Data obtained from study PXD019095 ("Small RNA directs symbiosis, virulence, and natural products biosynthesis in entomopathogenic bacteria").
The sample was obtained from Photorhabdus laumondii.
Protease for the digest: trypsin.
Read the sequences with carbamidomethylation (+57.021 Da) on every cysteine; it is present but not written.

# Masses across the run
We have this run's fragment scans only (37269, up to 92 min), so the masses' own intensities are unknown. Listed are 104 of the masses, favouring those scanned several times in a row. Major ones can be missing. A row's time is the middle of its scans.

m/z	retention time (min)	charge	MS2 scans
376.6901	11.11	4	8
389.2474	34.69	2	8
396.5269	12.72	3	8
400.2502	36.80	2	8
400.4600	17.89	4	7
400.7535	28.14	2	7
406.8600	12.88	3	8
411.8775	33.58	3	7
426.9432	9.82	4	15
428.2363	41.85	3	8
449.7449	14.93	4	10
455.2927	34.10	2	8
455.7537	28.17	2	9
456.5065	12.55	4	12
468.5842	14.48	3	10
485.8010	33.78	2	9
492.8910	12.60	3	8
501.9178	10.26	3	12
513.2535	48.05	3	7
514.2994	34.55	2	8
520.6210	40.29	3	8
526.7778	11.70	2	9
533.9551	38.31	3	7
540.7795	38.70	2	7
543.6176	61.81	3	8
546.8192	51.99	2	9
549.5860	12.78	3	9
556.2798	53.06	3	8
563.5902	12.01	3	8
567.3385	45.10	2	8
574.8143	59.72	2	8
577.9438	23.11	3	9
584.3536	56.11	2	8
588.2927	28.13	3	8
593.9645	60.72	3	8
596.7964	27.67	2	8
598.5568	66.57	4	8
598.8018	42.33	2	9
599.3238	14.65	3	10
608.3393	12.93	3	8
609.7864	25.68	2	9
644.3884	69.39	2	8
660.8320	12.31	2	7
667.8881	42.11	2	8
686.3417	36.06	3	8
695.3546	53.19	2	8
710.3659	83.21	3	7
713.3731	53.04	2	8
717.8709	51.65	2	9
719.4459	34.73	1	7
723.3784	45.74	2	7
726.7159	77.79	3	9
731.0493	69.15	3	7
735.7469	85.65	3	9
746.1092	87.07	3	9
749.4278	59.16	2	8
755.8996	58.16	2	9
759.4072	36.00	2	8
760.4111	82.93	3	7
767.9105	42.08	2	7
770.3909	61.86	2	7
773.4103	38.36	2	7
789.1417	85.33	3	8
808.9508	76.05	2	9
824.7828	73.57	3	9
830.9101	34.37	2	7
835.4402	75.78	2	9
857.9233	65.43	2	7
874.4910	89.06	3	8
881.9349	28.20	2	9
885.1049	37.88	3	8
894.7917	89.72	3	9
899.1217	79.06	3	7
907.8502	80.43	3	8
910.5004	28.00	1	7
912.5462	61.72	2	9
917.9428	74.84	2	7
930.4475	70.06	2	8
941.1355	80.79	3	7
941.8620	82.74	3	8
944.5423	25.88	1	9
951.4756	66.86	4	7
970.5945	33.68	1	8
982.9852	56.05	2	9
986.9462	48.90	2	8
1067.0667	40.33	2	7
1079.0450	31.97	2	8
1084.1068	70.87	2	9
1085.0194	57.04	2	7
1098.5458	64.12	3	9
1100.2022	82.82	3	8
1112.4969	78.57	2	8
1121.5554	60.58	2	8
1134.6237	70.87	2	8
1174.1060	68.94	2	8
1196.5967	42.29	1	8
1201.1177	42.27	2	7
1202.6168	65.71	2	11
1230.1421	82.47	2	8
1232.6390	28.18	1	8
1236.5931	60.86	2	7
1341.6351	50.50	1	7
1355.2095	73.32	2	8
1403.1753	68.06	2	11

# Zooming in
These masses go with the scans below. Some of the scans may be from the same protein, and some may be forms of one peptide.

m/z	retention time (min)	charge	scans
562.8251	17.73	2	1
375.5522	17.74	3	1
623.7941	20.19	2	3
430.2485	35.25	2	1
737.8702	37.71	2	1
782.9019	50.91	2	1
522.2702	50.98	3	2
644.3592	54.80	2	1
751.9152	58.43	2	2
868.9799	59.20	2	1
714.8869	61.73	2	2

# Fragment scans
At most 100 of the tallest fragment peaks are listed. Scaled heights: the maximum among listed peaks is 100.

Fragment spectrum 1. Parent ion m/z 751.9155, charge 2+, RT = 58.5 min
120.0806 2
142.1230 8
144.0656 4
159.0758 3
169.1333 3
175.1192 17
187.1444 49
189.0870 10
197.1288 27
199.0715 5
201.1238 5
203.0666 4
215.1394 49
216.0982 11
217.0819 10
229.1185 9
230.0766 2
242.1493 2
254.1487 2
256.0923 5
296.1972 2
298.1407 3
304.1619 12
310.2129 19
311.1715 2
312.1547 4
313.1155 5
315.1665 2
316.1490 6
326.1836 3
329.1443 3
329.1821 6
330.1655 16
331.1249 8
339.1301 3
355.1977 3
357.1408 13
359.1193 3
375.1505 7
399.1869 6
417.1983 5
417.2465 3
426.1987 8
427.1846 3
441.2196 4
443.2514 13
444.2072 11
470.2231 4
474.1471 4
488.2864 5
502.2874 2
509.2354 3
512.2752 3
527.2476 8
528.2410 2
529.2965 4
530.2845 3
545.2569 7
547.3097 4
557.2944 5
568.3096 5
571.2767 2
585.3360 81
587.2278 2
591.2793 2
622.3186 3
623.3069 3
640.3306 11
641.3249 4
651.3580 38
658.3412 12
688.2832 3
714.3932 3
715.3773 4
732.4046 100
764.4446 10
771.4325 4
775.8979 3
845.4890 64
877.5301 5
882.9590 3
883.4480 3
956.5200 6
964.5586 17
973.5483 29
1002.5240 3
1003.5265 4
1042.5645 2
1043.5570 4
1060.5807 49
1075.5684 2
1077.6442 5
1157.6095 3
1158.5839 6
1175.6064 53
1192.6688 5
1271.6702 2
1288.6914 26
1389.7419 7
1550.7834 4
Labelled peaks: 732.4046 = y6+ | 585.3360 = y5+ | 845.4890 = y7+ | 1175.6064 = y10+ | 215.1394 = b2+ | 1060.5807 = y9+ | 187.1444 = a2+ | 973.5483 = y8+ | 197.1288 = b2-H2O+ | 1288.6914 = y11+ | 310.2129 = b3-H2O+ | 175.1192 = y1+ | 330.1655 = int. TLD | 443.2514 = b4+ | 658.3412 = b6+ | 304.1619 = y2+ | 444.2072 = int. LDSQ | 640.3306 = b6-H2O+ | 216.0982 = int. SQ | 229.1185 = int. LD | 331.1249 = int. DSQ | 1389.7419 = y12+ | 956.5200 = y8-NH3+ | 1158.5839 = y10-NH3+ | 329.1821 = int. SQI | 316.1490 = int. LDS | 568.3096 = y5-NH3+ | 417.1983 = int. TLDS | 313.1155 = int. DSQ-H2O | 201.1238 = int. LD-CO | 488.2864 = y4+ | 1043.5570 = y9-NH3+ | 312.1547 = int. TLD-H2O | 771.4325 = b7+ | 715.3773 = y6-NH3+ | 641.3249 = b6-H2O+ 13C | 203.0666 = int. DS | 512.2752 = b5-H2O+ | 298.1407 = int. LDS-H2O | 417.2465 = y3+ | 530.2845 = b5+ | 714.3932 = y6-H2O+ | 242.1493 = int. QI | 1042.5645 = y9-H2O+ | 502.2874 = a5+ | 311.1715 = int. SQI-H2O | 1271.6702 = y11-NH3+ | 120.0806 = F immonium
Peptide: ITLDSQIFPAIER
Probability correct: 99%
Other candidates: none found

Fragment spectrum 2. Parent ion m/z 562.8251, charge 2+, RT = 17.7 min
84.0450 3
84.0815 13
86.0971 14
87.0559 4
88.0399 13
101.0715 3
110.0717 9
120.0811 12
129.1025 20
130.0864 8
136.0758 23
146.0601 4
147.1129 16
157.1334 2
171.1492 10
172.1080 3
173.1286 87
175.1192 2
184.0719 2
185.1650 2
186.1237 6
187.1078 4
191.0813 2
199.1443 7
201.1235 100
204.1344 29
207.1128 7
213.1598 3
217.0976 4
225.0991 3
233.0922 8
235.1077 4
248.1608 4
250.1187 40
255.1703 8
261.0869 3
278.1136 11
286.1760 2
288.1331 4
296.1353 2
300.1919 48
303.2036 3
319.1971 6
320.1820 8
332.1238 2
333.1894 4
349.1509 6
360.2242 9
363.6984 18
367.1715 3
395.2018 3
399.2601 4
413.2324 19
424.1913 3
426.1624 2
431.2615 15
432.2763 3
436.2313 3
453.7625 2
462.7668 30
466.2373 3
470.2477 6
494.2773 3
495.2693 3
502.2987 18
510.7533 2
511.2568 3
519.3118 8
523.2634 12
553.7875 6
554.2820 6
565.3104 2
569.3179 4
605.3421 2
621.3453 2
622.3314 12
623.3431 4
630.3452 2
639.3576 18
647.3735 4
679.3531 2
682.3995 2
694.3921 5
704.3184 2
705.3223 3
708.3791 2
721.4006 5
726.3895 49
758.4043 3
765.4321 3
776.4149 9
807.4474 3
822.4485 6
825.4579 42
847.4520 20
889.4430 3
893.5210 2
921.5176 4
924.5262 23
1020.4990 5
Labelled peaks: 201.1235 = b2+ | 173.1286 = a2+ | 726.3895 = y8+ | 300.1919 = b3+ | 825.4579 = y9+ | 462.7668 = y10++ | 204.1344 = y2+ | 924.5262 = y10+ | 129.1025 = y1-H2O+ | 413.2324 = y9++ | 363.6984 = y8++ | 502.2987 = y6+ | 639.3576 = y7+ | 147.1129 = y1+ | 431.2615 = y5+ | 86.0971 = L/I immonium | 84.0815 = K-NH3 immonium | 622.3314 = y7-NH3+ | 171.1492 = int. VV-CO | 110.0717 = H immonium | 360.2242 = y4+ | 320.1820 = y7++ | 130.0864 = y1-NH3+ | 519.3118 = y11++ | 199.1443 = int. VV | 186.1237 = y2-H2O+ | 822.4485 = b9+ | 694.3921 = b7+ | 921.5176 = b10+ | 623.3431 = y7-NH3+ 13C | 399.2601 = b4+ | 187.1078 = y2-NH3+ | 225.0991 = int. SH | 303.2036 = y3+ | 213.1598 = int. LV | 807.4474 = y9-H2O+ | 395.2018 = int. VSHA | 765.4321 = b8+ | 367.1715 = int. SHAA | 296.1353 = int. SHA | 185.1650 = int. LV-CO | 708.3791 = y8-H2O+ | 893.5210 = a10+ | 453.7625 = y10-H2O++ | 286.1760 = y3-NH3+ | 605.3421 = b6-H2O+
Peptide: SLVVSHAAGVGK
Probability correct: 99%
Other candidates: none found
Likely interfering peptide: NYAEQSLATK/2 at m/z 562.78, with 248.1608 = y2+ | 278.1136 = b2+ | 319.1971 = y3+ | 349.1509 = b3+ | 432.2763 = y4+ | 647.3735 = y6+ | 776.4149 = y7+ | 847.4520 = y8+

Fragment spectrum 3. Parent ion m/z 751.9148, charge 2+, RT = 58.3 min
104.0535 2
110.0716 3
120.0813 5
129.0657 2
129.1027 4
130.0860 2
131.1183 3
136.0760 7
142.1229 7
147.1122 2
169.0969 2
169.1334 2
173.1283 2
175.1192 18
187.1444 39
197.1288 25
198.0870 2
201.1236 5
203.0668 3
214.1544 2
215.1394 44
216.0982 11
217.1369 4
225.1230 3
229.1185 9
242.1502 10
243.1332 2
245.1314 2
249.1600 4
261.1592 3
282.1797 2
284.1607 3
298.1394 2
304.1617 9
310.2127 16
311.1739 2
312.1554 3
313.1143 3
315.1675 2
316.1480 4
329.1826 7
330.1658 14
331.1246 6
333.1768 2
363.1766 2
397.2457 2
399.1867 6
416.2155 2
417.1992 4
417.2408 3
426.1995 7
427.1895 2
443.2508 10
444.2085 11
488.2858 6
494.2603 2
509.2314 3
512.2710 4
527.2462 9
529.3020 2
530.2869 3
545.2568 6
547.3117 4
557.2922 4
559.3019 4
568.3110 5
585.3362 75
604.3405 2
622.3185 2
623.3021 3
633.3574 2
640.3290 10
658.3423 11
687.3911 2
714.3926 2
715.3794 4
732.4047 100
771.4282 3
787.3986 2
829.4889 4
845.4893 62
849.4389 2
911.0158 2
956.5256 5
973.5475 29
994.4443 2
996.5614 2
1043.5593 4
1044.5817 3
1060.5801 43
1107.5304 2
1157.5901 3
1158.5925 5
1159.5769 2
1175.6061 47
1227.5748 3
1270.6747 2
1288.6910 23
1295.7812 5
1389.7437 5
Same precursor as scan 1 and at about the same time. Recurring here: scan 1's y5+, y6+, y7+, y8+, y9+, y10+, y11+ and y12+.
Labelled peaks: 732.4047 = y6+ | 585.3362 = y5+ | 845.4893 = y7+ | 1175.6061 = y10+ | 215.1394 = b2+ | 1060.5801 = y9+ | 187.1444 = a2+ | 973.5475 = y8+ | 197.1288 = b2-H2O+ | 1288.6910 = y11+ | 175.1192 = y1+ | 310.2127 = b3-H2O+ | 330.1658 = int. TLD | 444.2085 = int. LDSQ | 216.0982 = int. SQ | 658.3423 = b6+ | 443.2508 = b4+ | 242.1502 = int. QI | 640.3290 = b6-H2O+ | 229.1185 = int. LD | 304.1617 = y2+ | 329.1826 = int. SQI | 331.1246 = int. DSQ | 488.2858 = y4+ | 201.1236 = int. LD-CO | 568.3110 = y5-NH3+ | 1389.7437 = y12+ | 1158.5925 = y10-H2O+ 13C | 120.0813 = F immonium | 956.5256 = y8-NH3+ | 217.1369 = int. FP-CO | 316.1480 = int. LDS | 512.2710 = b5-H2O+ | 715.3794 = y6-NH3+ | 1043.5593 = y9-NH3+ | 417.1992 = int. TLDS | 530.2869 = b5+ | 1157.5901 = y10-H2O+ | 312.1554 = int. TLD-H2O | 203.0668 = int. DS | 313.1143 = int. DSQ-H2O | 771.4282 = b7+ | 225.1230 = int. IE-H2O | 261.1592 = int. IF | 311.1739 = int. SQI-H2O | 1270.6747 = y11-H2O+ | 1159.5769 = y10-H2O+ 13C2 | 298.1394 = int. LDS-H2O | 714.3926 = y6-H2O+ | 243.1332 = int. IE | 214.1544 = int. QI-CO | 198.0870 = int. SQ-H2O | 169.0969 = int. PA | 245.1314 = int. FP | 282.1797 = int. PAI
Peptide: ITLDSQIFPAIER
Probability correct: 99%
Other candidates: none found

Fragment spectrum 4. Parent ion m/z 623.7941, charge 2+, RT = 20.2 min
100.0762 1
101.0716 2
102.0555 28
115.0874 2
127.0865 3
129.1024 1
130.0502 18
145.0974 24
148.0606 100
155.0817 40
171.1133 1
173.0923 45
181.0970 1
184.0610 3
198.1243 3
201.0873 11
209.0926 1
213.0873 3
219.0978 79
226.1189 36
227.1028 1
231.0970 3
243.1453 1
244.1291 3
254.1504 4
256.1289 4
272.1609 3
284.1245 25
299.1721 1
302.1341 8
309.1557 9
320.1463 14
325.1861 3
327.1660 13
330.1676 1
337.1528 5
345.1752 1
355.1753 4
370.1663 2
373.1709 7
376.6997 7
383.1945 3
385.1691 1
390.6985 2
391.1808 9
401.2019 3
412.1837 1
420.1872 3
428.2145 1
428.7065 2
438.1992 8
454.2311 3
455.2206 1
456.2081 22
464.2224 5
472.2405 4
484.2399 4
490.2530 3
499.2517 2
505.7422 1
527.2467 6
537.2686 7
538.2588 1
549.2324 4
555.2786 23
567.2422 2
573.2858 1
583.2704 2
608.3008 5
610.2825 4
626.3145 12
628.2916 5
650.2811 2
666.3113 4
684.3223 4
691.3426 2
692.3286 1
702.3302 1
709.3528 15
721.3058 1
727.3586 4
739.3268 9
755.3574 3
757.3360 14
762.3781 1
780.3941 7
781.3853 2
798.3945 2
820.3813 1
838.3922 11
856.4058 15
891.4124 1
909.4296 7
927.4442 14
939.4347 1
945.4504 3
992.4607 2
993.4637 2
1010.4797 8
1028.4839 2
Labelled peaks: 148.0606 = y1+ | 219.0978 = y2+ | 173.0923 = b2+ | 155.0817 = b2-H2O+ | 226.1189 = int. PQ | 102.0555 = E immonium | 284.1245 = b3-H2O+ | 145.0974 = a2+ | 555.2786 = int. PQTEV | 456.2081 = int. TEPQ | 130.0502 = y1-H2O+ | 856.4058 = b8+ | 757.3360 = b7+ | 927.4442 = b9+ | 320.1463 = y3+ | 327.1660 = int. PQT | 626.3145 = int. PQTEVA | 201.0873 = y2-H2O+ | 838.3922 = b8-H2O+ | 739.3268 = b7-H2O+ | 309.1557 = int. PQT-H2O | 391.1808 = y4+ | 302.1341 = b3+ | 1010.4797 = b10-H2O+ | 373.1709 = y4-H2O+ | 909.4296 = b9-H2O+ | 527.2467 = b5+ | 628.2916 = b6+ | 254.1504 = int. VAT-H2O | 472.2405 = y5-H2O+ | 610.2825 = b6-H2O+ | 490.2530 = y5+ | 945.4504 = y9+ | 231.0970 = int. TE | 244.1291 = int. ATA | 213.0873 = int. TE-H2O | 198.1243 = int. PQ-CO | 272.1609 = int. VAT | 401.2019 = int. TEVA | 499.2517 = a5+ | 1028.4839 = b10+ | 101.0716 = Q immonium | 702.3302 = y7-H2O+ | 171.1133 = int. VA | 227.1028 = int. EP | 209.0926 = int. EP-H2O | 330.1676 = int. TEV
Peptide: ATEPQTEVATAE
Probability correct: 99%
Other candidates: none found

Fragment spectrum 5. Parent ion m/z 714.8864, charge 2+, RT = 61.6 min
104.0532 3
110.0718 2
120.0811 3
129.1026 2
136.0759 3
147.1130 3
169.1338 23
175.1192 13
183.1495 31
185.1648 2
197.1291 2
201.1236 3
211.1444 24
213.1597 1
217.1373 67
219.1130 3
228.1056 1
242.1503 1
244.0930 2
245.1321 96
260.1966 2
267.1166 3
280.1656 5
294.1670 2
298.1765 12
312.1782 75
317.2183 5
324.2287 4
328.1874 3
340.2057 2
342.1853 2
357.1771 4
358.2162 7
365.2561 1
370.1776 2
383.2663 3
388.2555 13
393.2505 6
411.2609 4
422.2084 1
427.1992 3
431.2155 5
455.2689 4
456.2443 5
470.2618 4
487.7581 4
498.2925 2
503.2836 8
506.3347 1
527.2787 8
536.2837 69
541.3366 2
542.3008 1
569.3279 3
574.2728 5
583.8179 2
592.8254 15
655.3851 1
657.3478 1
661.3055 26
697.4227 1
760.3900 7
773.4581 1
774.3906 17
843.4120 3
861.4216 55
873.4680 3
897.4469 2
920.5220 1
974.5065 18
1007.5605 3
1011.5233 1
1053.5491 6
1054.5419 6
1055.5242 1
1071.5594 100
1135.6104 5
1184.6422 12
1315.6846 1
Labelled peaks: 1071.5594 = y9+ | 245.1321 = b2+ | 312.1782 = y2+ | 536.2837 = y9++ | 217.1373 = a2+ | 861.4216 = y7+ | 183.1495 = int. LP-CO | 661.3055 = y5+ | 211.1444 = int. LP | 974.5065 = y8+ | 774.3906 = y6+ | 592.8254 = y10++ | 175.1192 = y1+ | 298.1765 = int. PLS | 1184.6422 = y10+ | 527.2787 = y9-H2O++ | 358.2162 = b3+ | 1054.5419 = y9-NH3+ | 1053.5491 = y9-H2O+ | 431.2155 = y7++ | 574.2728 = y4+ | 280.1656 = int. PLS-H2O | 411.2609 = int. LPLS | 487.7581 = y8++ | 324.2287 = int. LPL | 455.2689 = b4+ | 120.0811 = F immonium | 201.1236 = int. LS | 104.0532 = M immonium | 843.4120 = y7-H2O+ | 498.2925 = int. PLSLS | 110.0718 = H immonium | 294.1670 = y2-H2O+ | 340.2057 = b3-H2O+ | 583.8179 = y10-H2O++ | 342.1853 = int. MLP | 1315.6846 = y11+ | 655.3851 = b6+ | 422.2084 = y7-H2O++
Peptide: LMLPLSLSFDHR
Probability correct: 99%
Other candidates: none found
Likely interfering peptide: LDQLNDLLDGALK/2 at m/z 714.39, with 147.1130 = y1+ | 260.1966 = y2+ | 357.1771 = b3+ | 388.2555 = y4+ | 470.2618 = b4+ | 503.2836 = y5+

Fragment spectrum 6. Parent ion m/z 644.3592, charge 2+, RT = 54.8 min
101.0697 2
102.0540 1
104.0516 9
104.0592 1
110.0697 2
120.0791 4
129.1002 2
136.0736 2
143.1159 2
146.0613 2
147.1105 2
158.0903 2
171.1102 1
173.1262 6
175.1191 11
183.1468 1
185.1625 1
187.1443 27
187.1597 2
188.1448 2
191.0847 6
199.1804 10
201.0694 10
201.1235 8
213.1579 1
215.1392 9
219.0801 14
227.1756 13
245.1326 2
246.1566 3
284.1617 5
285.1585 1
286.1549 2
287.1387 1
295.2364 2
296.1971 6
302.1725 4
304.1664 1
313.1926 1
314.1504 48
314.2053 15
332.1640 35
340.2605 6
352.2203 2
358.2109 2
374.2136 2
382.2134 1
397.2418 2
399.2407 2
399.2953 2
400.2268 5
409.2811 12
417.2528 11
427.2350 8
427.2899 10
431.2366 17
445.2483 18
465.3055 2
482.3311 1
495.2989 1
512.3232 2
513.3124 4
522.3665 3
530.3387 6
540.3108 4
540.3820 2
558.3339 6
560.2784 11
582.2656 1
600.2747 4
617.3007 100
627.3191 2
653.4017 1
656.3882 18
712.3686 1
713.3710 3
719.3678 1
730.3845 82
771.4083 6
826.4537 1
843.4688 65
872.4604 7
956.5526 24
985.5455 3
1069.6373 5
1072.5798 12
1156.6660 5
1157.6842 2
Labelled peaks: 617.3007 = y6+ | 730.3845 = y7+ | 843.4688 = y8+ | 314.1504 = b3-H2O+ | 332.1640 = b3+ | 956.5526 = y9+ | 445.2483 = b4+ | 431.2366 = y4+ | 314.2053 = int. SLL | 219.0801 = b2+ | 227.1756 = int. LL | 417.2528 = a4+ | 175.1191 = y1+ | 560.2784 = y5+ | 199.1804 = int. LL-CO | 427.2899 = int. SLLL | 201.0694 = b2-H2O+ | 104.0516 = M immonium | 427.2350 = b4-H2O+ | 201.1235 = int. SL | 296.1971 = int. SLL-H2O | 340.2605 = int. LLL | 530.3387 = a5+ | 191.0847 = a2+ | 173.1262 = int. SL-CO | 558.3339 = b5+ | 1069.6373 = y10+ | 1156.6660 = y11+ | 600.2747 = y6-NH3+ | 246.1566 = y2+ | 1157.6842 = y11+ 13C | 374.2136 = y3+ | 101.0697 = Q immonium | 143.1159 = int. LG-CO | 158.0903 = y1-NH3+ | 171.1102 = int. LG | 304.1664 = a3+ | 102.0540 = E immonium | 653.4017 = b6-H2O+ | 712.3686 = y7-H2O+
Peptide: MSLLLLGEGQAR
Probability correct: 99%
Other candidates: none found

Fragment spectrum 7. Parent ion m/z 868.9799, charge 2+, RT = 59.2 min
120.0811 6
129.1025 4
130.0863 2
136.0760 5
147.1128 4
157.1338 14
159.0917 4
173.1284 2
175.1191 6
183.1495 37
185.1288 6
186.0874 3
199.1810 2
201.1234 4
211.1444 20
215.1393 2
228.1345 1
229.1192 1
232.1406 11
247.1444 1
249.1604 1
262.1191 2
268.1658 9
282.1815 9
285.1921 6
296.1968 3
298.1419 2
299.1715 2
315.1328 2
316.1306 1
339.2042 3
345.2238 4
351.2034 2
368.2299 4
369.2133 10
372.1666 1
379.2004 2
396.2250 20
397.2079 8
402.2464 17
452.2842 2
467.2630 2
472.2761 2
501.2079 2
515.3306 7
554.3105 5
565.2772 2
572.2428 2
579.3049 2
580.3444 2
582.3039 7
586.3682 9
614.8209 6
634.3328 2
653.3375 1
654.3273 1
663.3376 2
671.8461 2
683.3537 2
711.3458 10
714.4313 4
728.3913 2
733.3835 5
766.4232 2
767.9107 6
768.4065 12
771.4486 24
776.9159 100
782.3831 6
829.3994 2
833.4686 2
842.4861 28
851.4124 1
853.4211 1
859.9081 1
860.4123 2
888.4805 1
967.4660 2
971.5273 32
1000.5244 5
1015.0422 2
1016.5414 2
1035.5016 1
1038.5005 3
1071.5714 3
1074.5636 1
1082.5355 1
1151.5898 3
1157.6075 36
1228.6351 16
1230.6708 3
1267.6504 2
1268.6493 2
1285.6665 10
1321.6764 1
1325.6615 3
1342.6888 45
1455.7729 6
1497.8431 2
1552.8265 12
Labelled peaks: 776.9159 = y15++ | 1342.6888 = y13+ | 183.1495 = int. IP-CO | 1157.6075 = y11+ | 971.5273 = y10+ | 842.4861 = y9+ | 771.4486 = y8+ | 396.2250 = int. PIGQ | 211.1444 = int. IP | 402.2464 = y4+ | 157.1338 = a2+ | 1552.8265 = y15+ | 768.4065 = y15-NH3++ | 232.1406 = y2+ | 1285.6665 = y12+ | 711.3458 = int. PIGQWE | 586.3682 = y6+ | 268.1658 = int. PIG | 282.1815 = b3+ | 582.3039 = int. PIGQW | 515.3306 = y5+ | 175.1191 = y1+ | 185.1288 = b2+ | 1455.7729 = y14+ | 767.9107 = y15-H2O++ | 159.0917 = W immonium | 714.4313 = y7+ | 345.2238 = y3+ | 186.0874 = int. GQ | 1151.5898 = b11+ | 1325.6615 = y13-NH3+ | 299.1715 = int. IGQ | 580.3444 = b6+ | 1268.6493 = y12-NH3+ | 579.3049 = y11++ | 728.3913 = y14++ | 671.8461 = y13++ | 452.2842 = b5+ | 634.3328 = y12-H2O++ | 663.3376 = y13-NH3++ | 1267.6504 = y12-H2O+ | 501.2079 = int. GQWE | 766.4232 = b7+ | 372.1666 = int. GQW | 316.1306 = int. WE | 228.1345 = int. GLG
Peptide: AIPIGQWEAGQALGLGR
Probability correct: 99%
Other candidates: none found

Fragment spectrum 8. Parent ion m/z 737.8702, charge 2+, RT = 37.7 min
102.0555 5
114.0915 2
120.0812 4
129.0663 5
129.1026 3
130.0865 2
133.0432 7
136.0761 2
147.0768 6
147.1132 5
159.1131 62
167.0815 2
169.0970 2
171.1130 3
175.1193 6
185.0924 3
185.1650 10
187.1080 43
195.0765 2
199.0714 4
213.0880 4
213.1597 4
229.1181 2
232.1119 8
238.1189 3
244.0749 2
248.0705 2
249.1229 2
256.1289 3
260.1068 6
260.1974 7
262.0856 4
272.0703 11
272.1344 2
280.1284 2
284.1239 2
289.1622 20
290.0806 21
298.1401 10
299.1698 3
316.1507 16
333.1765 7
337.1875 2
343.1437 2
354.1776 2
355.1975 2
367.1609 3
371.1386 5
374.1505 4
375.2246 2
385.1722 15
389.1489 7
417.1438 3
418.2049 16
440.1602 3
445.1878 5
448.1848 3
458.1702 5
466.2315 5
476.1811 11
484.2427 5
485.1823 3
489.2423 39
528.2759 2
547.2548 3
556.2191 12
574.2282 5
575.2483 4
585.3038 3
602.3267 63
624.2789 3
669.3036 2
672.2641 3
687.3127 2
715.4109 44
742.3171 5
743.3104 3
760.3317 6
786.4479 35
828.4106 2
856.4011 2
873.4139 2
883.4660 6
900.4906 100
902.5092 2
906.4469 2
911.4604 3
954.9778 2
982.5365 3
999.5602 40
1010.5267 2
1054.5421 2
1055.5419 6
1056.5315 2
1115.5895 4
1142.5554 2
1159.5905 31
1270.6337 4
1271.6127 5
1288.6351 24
Labelled peaks: 900.4906 = y8+ | 602.3267 = y5+ | 159.1131 = a2+ | 715.4109 = y6+ | 187.1080 = b2+ | 999.5602 = y9+ | 489.2423 = y4+ | 786.4479 = y7+ | 1159.5905 = y10+ | 1288.6351 = y11+ | 290.0806 = int. EC | 289.1622 = y2+ | 316.1507 = b3+ | 418.2049 = y3+ | 272.0703 = int. EC-H2O | 476.1811 = b4+ | 298.1401 = b3-H2O+ | 232.1119 = int. CV-CO | 133.0432 = C(cam) immonium | 389.1489 = int. VEC | 175.1193 = y1+ | 760.3317 = b7+ | 883.4660 = y8-NH3+ | 260.1068 = int. CV | 445.1878 = int. CVNA | 742.3171 = b7-H2O+ | 1271.6127 = y11-NH3+ | 458.1702 = b4-H2O+ | 371.1386 = int. VEC-H2O | 102.0555 = E immonium | 374.1505 = int. CVN | 575.2483 = b5+ | 262.0856 = int. EC-CO | 1270.6337 = y11-H2O+ | 448.1848 = a4+ | 743.3104 = b7-NH3+ | 672.2641 = b6-NH3+ | 585.3038 = y5-NH3+ | 982.5365 = y9-NH3+ | 299.1698 = int. NAI | 547.2548 = a5+ | 1142.5554 = y10-NH3+ | 272.1344 = y2-NH3+ | 169.0970 = b2-H2O+ | 229.1181 = int. VE | 873.4139 = b8+
Peptide: SVECVNAILAENR
Probability correct: 99%
Other candidates: none found

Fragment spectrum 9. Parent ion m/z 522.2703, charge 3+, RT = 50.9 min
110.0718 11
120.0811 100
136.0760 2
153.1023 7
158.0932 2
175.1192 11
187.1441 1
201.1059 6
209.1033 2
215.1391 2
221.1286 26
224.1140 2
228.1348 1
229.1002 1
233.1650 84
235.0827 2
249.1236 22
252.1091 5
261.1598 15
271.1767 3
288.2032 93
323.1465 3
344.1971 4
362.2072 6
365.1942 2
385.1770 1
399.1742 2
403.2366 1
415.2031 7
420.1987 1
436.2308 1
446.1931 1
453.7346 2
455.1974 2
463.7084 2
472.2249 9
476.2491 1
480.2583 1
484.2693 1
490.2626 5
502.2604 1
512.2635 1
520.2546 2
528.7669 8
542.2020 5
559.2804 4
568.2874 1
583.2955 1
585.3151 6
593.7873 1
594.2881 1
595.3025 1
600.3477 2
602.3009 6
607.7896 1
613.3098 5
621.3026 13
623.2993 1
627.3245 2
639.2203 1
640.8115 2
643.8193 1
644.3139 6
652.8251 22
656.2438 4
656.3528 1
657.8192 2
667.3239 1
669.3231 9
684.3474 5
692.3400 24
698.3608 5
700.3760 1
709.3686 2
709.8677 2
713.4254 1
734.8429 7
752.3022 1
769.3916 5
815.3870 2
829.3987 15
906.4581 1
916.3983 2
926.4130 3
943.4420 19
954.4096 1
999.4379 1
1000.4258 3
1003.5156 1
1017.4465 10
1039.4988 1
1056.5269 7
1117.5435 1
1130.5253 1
Labelled peaks: 120.0811 = F immonium | 288.2032 = y2+ | 233.1650 = a2+ | 221.1286 = int. TF-CO | 692.3400 = y6+ | 249.1236 = int. TF | 652.8251 = y11++ | 943.4420 = y8+ | 829.3987 = y7+ | 261.1598 = b2+ | 621.3026 = y5+ | 175.1192 = y1+ | 110.0718 = H immonium | 472.2249 = y8++ | 528.7669 = y9++ | 415.2031 = y7++ | 1056.5269 = y9+ | 602.3009 = y10++ | 362.2072 = b3+ | 644.3139 = y11-NH3++ | 252.1091 = int. NH | 490.2626 = y4+ | 344.1971 = b3-H2O+ | 271.1767 = y2-NH3+ | 926.4130 = y8-NH3+ | 323.1465 = int. NHA | 215.1391 = int. IT | 709.8677 = y12++ 13C | 463.7084 = y8-NH3++ | 224.1140 = int. NH-CO | 209.1033 = int. HA | 365.1942 = int. INH | 520.2546 = y9-NH3++ | 158.0932 = y1-NH3+ | 709.3686 = y12++ | 436.2308 = int. INHA | 643.8193 = y11-H2O++ | 187.1441 = int. IT-CO | 476.2491 = int. TFIN | 228.1348 = int. IN | 1039.4988 = y9-NH3+ | 594.2881 = y10-NH3++ 13C | 593.7873 = y10-NH3++ | 512.2635 = int. FINH
Peptide: FITFINHAMSDIR
Probability correct: 99%
Other candidates: none found

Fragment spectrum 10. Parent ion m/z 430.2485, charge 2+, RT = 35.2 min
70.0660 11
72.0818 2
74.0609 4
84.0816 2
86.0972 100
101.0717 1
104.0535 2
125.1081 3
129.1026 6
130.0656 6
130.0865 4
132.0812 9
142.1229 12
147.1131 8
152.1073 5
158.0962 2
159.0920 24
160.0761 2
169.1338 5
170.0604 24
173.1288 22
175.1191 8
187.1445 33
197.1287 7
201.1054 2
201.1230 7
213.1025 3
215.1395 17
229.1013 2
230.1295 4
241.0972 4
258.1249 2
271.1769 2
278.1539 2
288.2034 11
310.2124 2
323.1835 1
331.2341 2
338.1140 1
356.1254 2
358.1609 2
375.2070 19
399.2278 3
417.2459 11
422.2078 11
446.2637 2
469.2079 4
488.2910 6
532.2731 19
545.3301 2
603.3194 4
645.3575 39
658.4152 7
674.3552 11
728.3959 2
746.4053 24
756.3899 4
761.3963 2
Labelled peaks: 86.0972 = L/I immonium | 645.3575 = y5+ | 187.1445 = a2+ | 746.4053 = y6+ | 532.2731 = y4+ | 215.1395 = b2+ | 288.2034 = y2+ | 417.2459 = y3+ | 175.1191 = y1+ | 197.1287 = b2-H2O+ | 74.0609 = T immonium | 271.1769 = y2-NH3+ | 258.1249 = y4-NH3++ | 358.1609 = int. LDE | 728.3959 = y6-H2O+ | 310.2124 = b3-H2O+ | 323.1835 = y5++
Peptide: LTLDELR
Probability correct: 99%
Other candidates: none found
Likely interfering peptide: WADLPMK/2 at m/z 430.72, with 147.1131 = y1+ | 278.1539 = y2+ | 375.2070 = y3+ | 488.2910 = y4+ | 603.3194 = y5+ | 674.3552 = y6+

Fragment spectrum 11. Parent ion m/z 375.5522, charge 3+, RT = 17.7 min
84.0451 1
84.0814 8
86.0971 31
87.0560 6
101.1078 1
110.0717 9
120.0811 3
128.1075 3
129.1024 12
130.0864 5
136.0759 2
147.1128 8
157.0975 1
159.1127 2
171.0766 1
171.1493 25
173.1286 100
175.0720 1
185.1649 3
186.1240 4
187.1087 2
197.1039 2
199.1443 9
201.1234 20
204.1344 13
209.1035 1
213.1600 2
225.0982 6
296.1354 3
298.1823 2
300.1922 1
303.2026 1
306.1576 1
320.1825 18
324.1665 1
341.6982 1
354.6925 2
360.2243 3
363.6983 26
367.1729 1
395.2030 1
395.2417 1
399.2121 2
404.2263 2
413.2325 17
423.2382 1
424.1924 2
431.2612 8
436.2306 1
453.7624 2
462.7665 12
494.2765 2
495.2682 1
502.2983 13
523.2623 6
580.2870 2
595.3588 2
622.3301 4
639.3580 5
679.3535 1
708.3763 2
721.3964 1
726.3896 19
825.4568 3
The same neutral mass as scan 2, in a different charge state and at about the same time. The peaks in common include scan 2's y6+, y7+, y7++, y8+, y8++, y9+, y9++ and y10++.
Labelled peaks: 173.1286 = a2+ | 86.0971 = L/I immonium | 363.6983 = y8++ | 171.1493 = int. VV-CO | 201.1234 = b2+ | 726.3896 = y8+ | 320.1825 = y7++ | 413.2325 = y9++ | 502.2983 = y6+ | 204.1344 = y2+ | 462.7665 = y10++ | 129.1024 = y1-H2O+ | 199.1443 = int. VV | 110.0717 = H immonium | 84.0814 = K-NH3 immonium | 431.2612 = y5+ | 147.1128 = y1+ | 225.0982 = int. SH | 130.0864 = y1-NH3+ | 639.3580 = y7+ | 622.3301 = y7-NH3+ | 186.1240 = y2-H2O+ | 185.1649 = int. LV-CO | 360.2243 = y4+ | 296.1354 = int. SHA | 825.4568 = y9+ | 187.1087 = y2-NH3+ | 404.2263 = y9-H2O++ | 453.7624 = y10-H2O++ | 197.1039 = int. SH-CO | 354.6925 = y8-H2O++ | 708.3763 = y8-H2O+ | 213.1600 = int. LV | 209.1035 = int. HA | 367.1729 = int. SHAA | 324.1665 = int. VSH | 306.1576 = int. VSH-H2O | 300.1922 = b3+ | 423.2382 = int. VVSH | 101.1078 = K immonium | 395.2030 = int. VSHA | 157.0975 = int. GV | 303.2026 = y3+
Peptide: SLVVSHAAGVGK
Probability correct: 99%
Other candidates: none found

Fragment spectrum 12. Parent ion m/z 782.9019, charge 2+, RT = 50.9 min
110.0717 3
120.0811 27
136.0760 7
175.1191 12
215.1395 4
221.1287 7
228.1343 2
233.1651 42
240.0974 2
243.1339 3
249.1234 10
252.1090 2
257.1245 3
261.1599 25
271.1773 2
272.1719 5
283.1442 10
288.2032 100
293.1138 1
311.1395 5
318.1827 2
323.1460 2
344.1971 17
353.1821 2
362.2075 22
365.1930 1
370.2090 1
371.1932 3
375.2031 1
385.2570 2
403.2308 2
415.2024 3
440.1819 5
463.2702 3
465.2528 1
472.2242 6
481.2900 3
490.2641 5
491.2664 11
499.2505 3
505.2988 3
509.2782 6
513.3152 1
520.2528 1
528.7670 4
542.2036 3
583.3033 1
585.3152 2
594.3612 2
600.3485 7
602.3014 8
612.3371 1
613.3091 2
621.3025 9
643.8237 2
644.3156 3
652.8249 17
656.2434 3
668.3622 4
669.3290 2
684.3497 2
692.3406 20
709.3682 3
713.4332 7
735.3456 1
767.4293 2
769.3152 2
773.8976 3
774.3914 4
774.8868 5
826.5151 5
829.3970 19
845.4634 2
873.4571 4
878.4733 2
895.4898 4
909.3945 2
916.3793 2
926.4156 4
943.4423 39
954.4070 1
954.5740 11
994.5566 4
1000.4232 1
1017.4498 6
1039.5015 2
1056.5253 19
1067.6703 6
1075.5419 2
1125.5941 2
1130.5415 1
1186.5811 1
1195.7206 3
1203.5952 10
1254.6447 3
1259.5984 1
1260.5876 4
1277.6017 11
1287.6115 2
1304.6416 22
The same neutral mass as scan 9, at another charge and at about the same time. The peaks in common include scan 9's y7++, y8+, y8++, y9+, y9++, y10++, y11++ and y12++.
Labelled peaks: 288.2032 = y2+ | 233.1651 = a2+ | 943.4423 = y8+ | 120.0811 = F immonium | 261.1599 = b2+ | 1304.6416 = y11+ | 362.2075 = b3+ | 692.3406 = y6+ | 829.3970 = y7+ | 1056.5253 = y9+ | 652.8249 = y11++ | 344.1971 = b3-H2O+ | 175.1191 = y1+ | 1277.6017 = b11+ | 491.2664 = b4-H2O+ | 1203.5952 = y10+ | 249.1234 = int. TF | 621.3025 = y5+ | 602.3014 = y10++ | 221.1287 = int. TF-CO | 509.2782 = b4+ | 472.2242 = y8++ | 774.8868 = precursor-NH3++ 13C | 490.2641 = y4+ | 873.4571 = b7+ | 774.3914 = precursor-NH3++ | 926.4156 = y8-NH3+ | 528.7670 = y9++ | 215.1395 = int. IT | 709.3682 = y12++ | 644.3156 = y11-NH3++ | 415.2024 = y7++ | 110.0717 = H immonium | 773.8976 = precursor-H2O++ | 252.1090 = int. NH | 323.1460 = int. NHA | 1287.6115 = y11-NH3+ | 1039.5015 = y9-NH3+ | 271.1773 = y2-NH3+ | 845.4634 = a7+ | 1075.5419 = b9+ | 643.8237 = y11-H2O++ | 403.2308 = y3+ | 228.1343 = int. IN | 520.2528 = y9-NH3++ | 1259.5984 = b11-H2O+ | 375.2031 = int. FIN | 365.1930 = int. INH
Peptide: FITFINHAMSDIR
Probability correct: 99%
Other candidates: none found
Likely interfering peptide: FYEMVQVYGSTLK/2 at m/z 782.89, with 311.1395 = b2+ | 440.1819 = b3+ | 505.2988 = y5+ | 668.3622 = y6+ | 767.4293 = y7+ | 895.4898 = y8+ | 994.5566 = y9+ | 1125.5941 = y10+ | 1254.6447 = y11+

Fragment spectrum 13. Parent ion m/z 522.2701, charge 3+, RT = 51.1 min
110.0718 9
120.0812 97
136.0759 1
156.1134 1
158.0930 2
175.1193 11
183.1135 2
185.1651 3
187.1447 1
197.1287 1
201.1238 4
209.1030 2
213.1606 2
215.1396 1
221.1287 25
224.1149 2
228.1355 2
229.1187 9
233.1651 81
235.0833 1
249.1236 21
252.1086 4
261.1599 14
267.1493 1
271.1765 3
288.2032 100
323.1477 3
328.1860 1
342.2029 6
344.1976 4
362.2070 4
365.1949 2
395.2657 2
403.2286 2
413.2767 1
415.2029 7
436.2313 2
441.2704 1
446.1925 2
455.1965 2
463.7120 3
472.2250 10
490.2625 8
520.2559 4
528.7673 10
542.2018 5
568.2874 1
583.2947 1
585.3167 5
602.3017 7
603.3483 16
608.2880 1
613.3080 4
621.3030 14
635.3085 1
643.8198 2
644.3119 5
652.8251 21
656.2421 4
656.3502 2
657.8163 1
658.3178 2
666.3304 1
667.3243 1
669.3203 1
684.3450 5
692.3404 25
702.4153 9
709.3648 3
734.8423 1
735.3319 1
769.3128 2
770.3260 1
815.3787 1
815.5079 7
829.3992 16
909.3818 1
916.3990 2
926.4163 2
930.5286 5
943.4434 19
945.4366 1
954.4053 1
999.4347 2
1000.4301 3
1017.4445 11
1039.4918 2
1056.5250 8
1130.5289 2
The same precursor as scan 9 and at about the same time. Recurring here: scan 9's y7++, y8+, y8++, y9+, y9++, y10++, y11++ and y12++.
Labelled peaks: 288.2032 = y2+ | 120.0812 = F immonium | 233.1651 = a2+ | 692.3404 = y6+ | 221.1287 = int. TF-CO | 652.8251 = y11++ | 249.1236 = int. TF | 943.4434 = y8+ | 829.3992 = y7+ | 261.1599 = b2+ | 621.3030 = y5+ | 175.1193 = y1+ | 472.2250 = y8++ | 528.7673 = y9++ | 229.1187 = int. DI | 110.0718 = H immonium | 490.2625 = y4+ | 1056.5250 = y9+ | 602.3017 = y10++ | 415.2029 = y7++ | 644.3119 = y11-NH3++ | 252.1086 = int. NH | 362.2070 = b3+ | 520.2559 = y9-NH3++ | 201.1238 = int. DI-CO | 344.1976 = b3-H2O+ | 271.1765 = y2-NH3+ | 463.7120 = y8-NH3++ | 323.1477 = int. NHA | 709.3648 = y12++ | 228.1355 = int. IN | 365.1949 = int. INH | 209.1030 = int. HA | 224.1149 = int. NH-CO | 926.4163 = y8-NH3+ | 158.0930 = y1-NH3+ | 403.2286 = y3+ | 436.2313 = int. INHA | 1039.4918 = y9-NH3+ | 643.8198 = y11-H2O++ | 187.1447 = int. IT-CO | 197.1287 = int. IT-H2O | 215.1396 = int. IT
Peptide: FITFINHAMSDIR
Probability correct: 99%
Other candidates: none found

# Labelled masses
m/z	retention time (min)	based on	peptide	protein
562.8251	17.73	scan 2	SLVVSHAAGVGK	hutH
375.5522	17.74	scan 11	SLVVSHAAGVGK	hutH
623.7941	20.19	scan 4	ATEPQTEVATAE	rplQ
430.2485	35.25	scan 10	LTLDELR	hutH
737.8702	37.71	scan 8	SVECVNAILAENR	hutH
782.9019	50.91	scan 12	FITFINHAMSDIR	aceF
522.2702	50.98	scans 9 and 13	FITFINHAMSDIR	aceF
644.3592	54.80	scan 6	MSLLLLGEGQAR	hutH
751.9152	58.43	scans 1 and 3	ITLDSQIFPAIER	hutH
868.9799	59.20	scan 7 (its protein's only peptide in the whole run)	AIPIGQWEAGQALGLGR	artQ (rests on one peptide)
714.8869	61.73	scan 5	LMLPLSLSFDHR	aceF

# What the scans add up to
- Scans 1, 2, 3, 6, 8, 10 and 11: 5 peptides of Histidine ammonia-lyase (hutH, Q7N296). These scans cover residues 11-17, 26-51, 79-90 and 153-164 of its 514 residues.
- Scans 5, 9, 12 and 13: 2 peptides of Acetyltransferase component of pyruvate dehydrogenase complex (aceF, A0A6L9JLF1). These scans cover residues 495-506 and 516-528 of its 532 residues.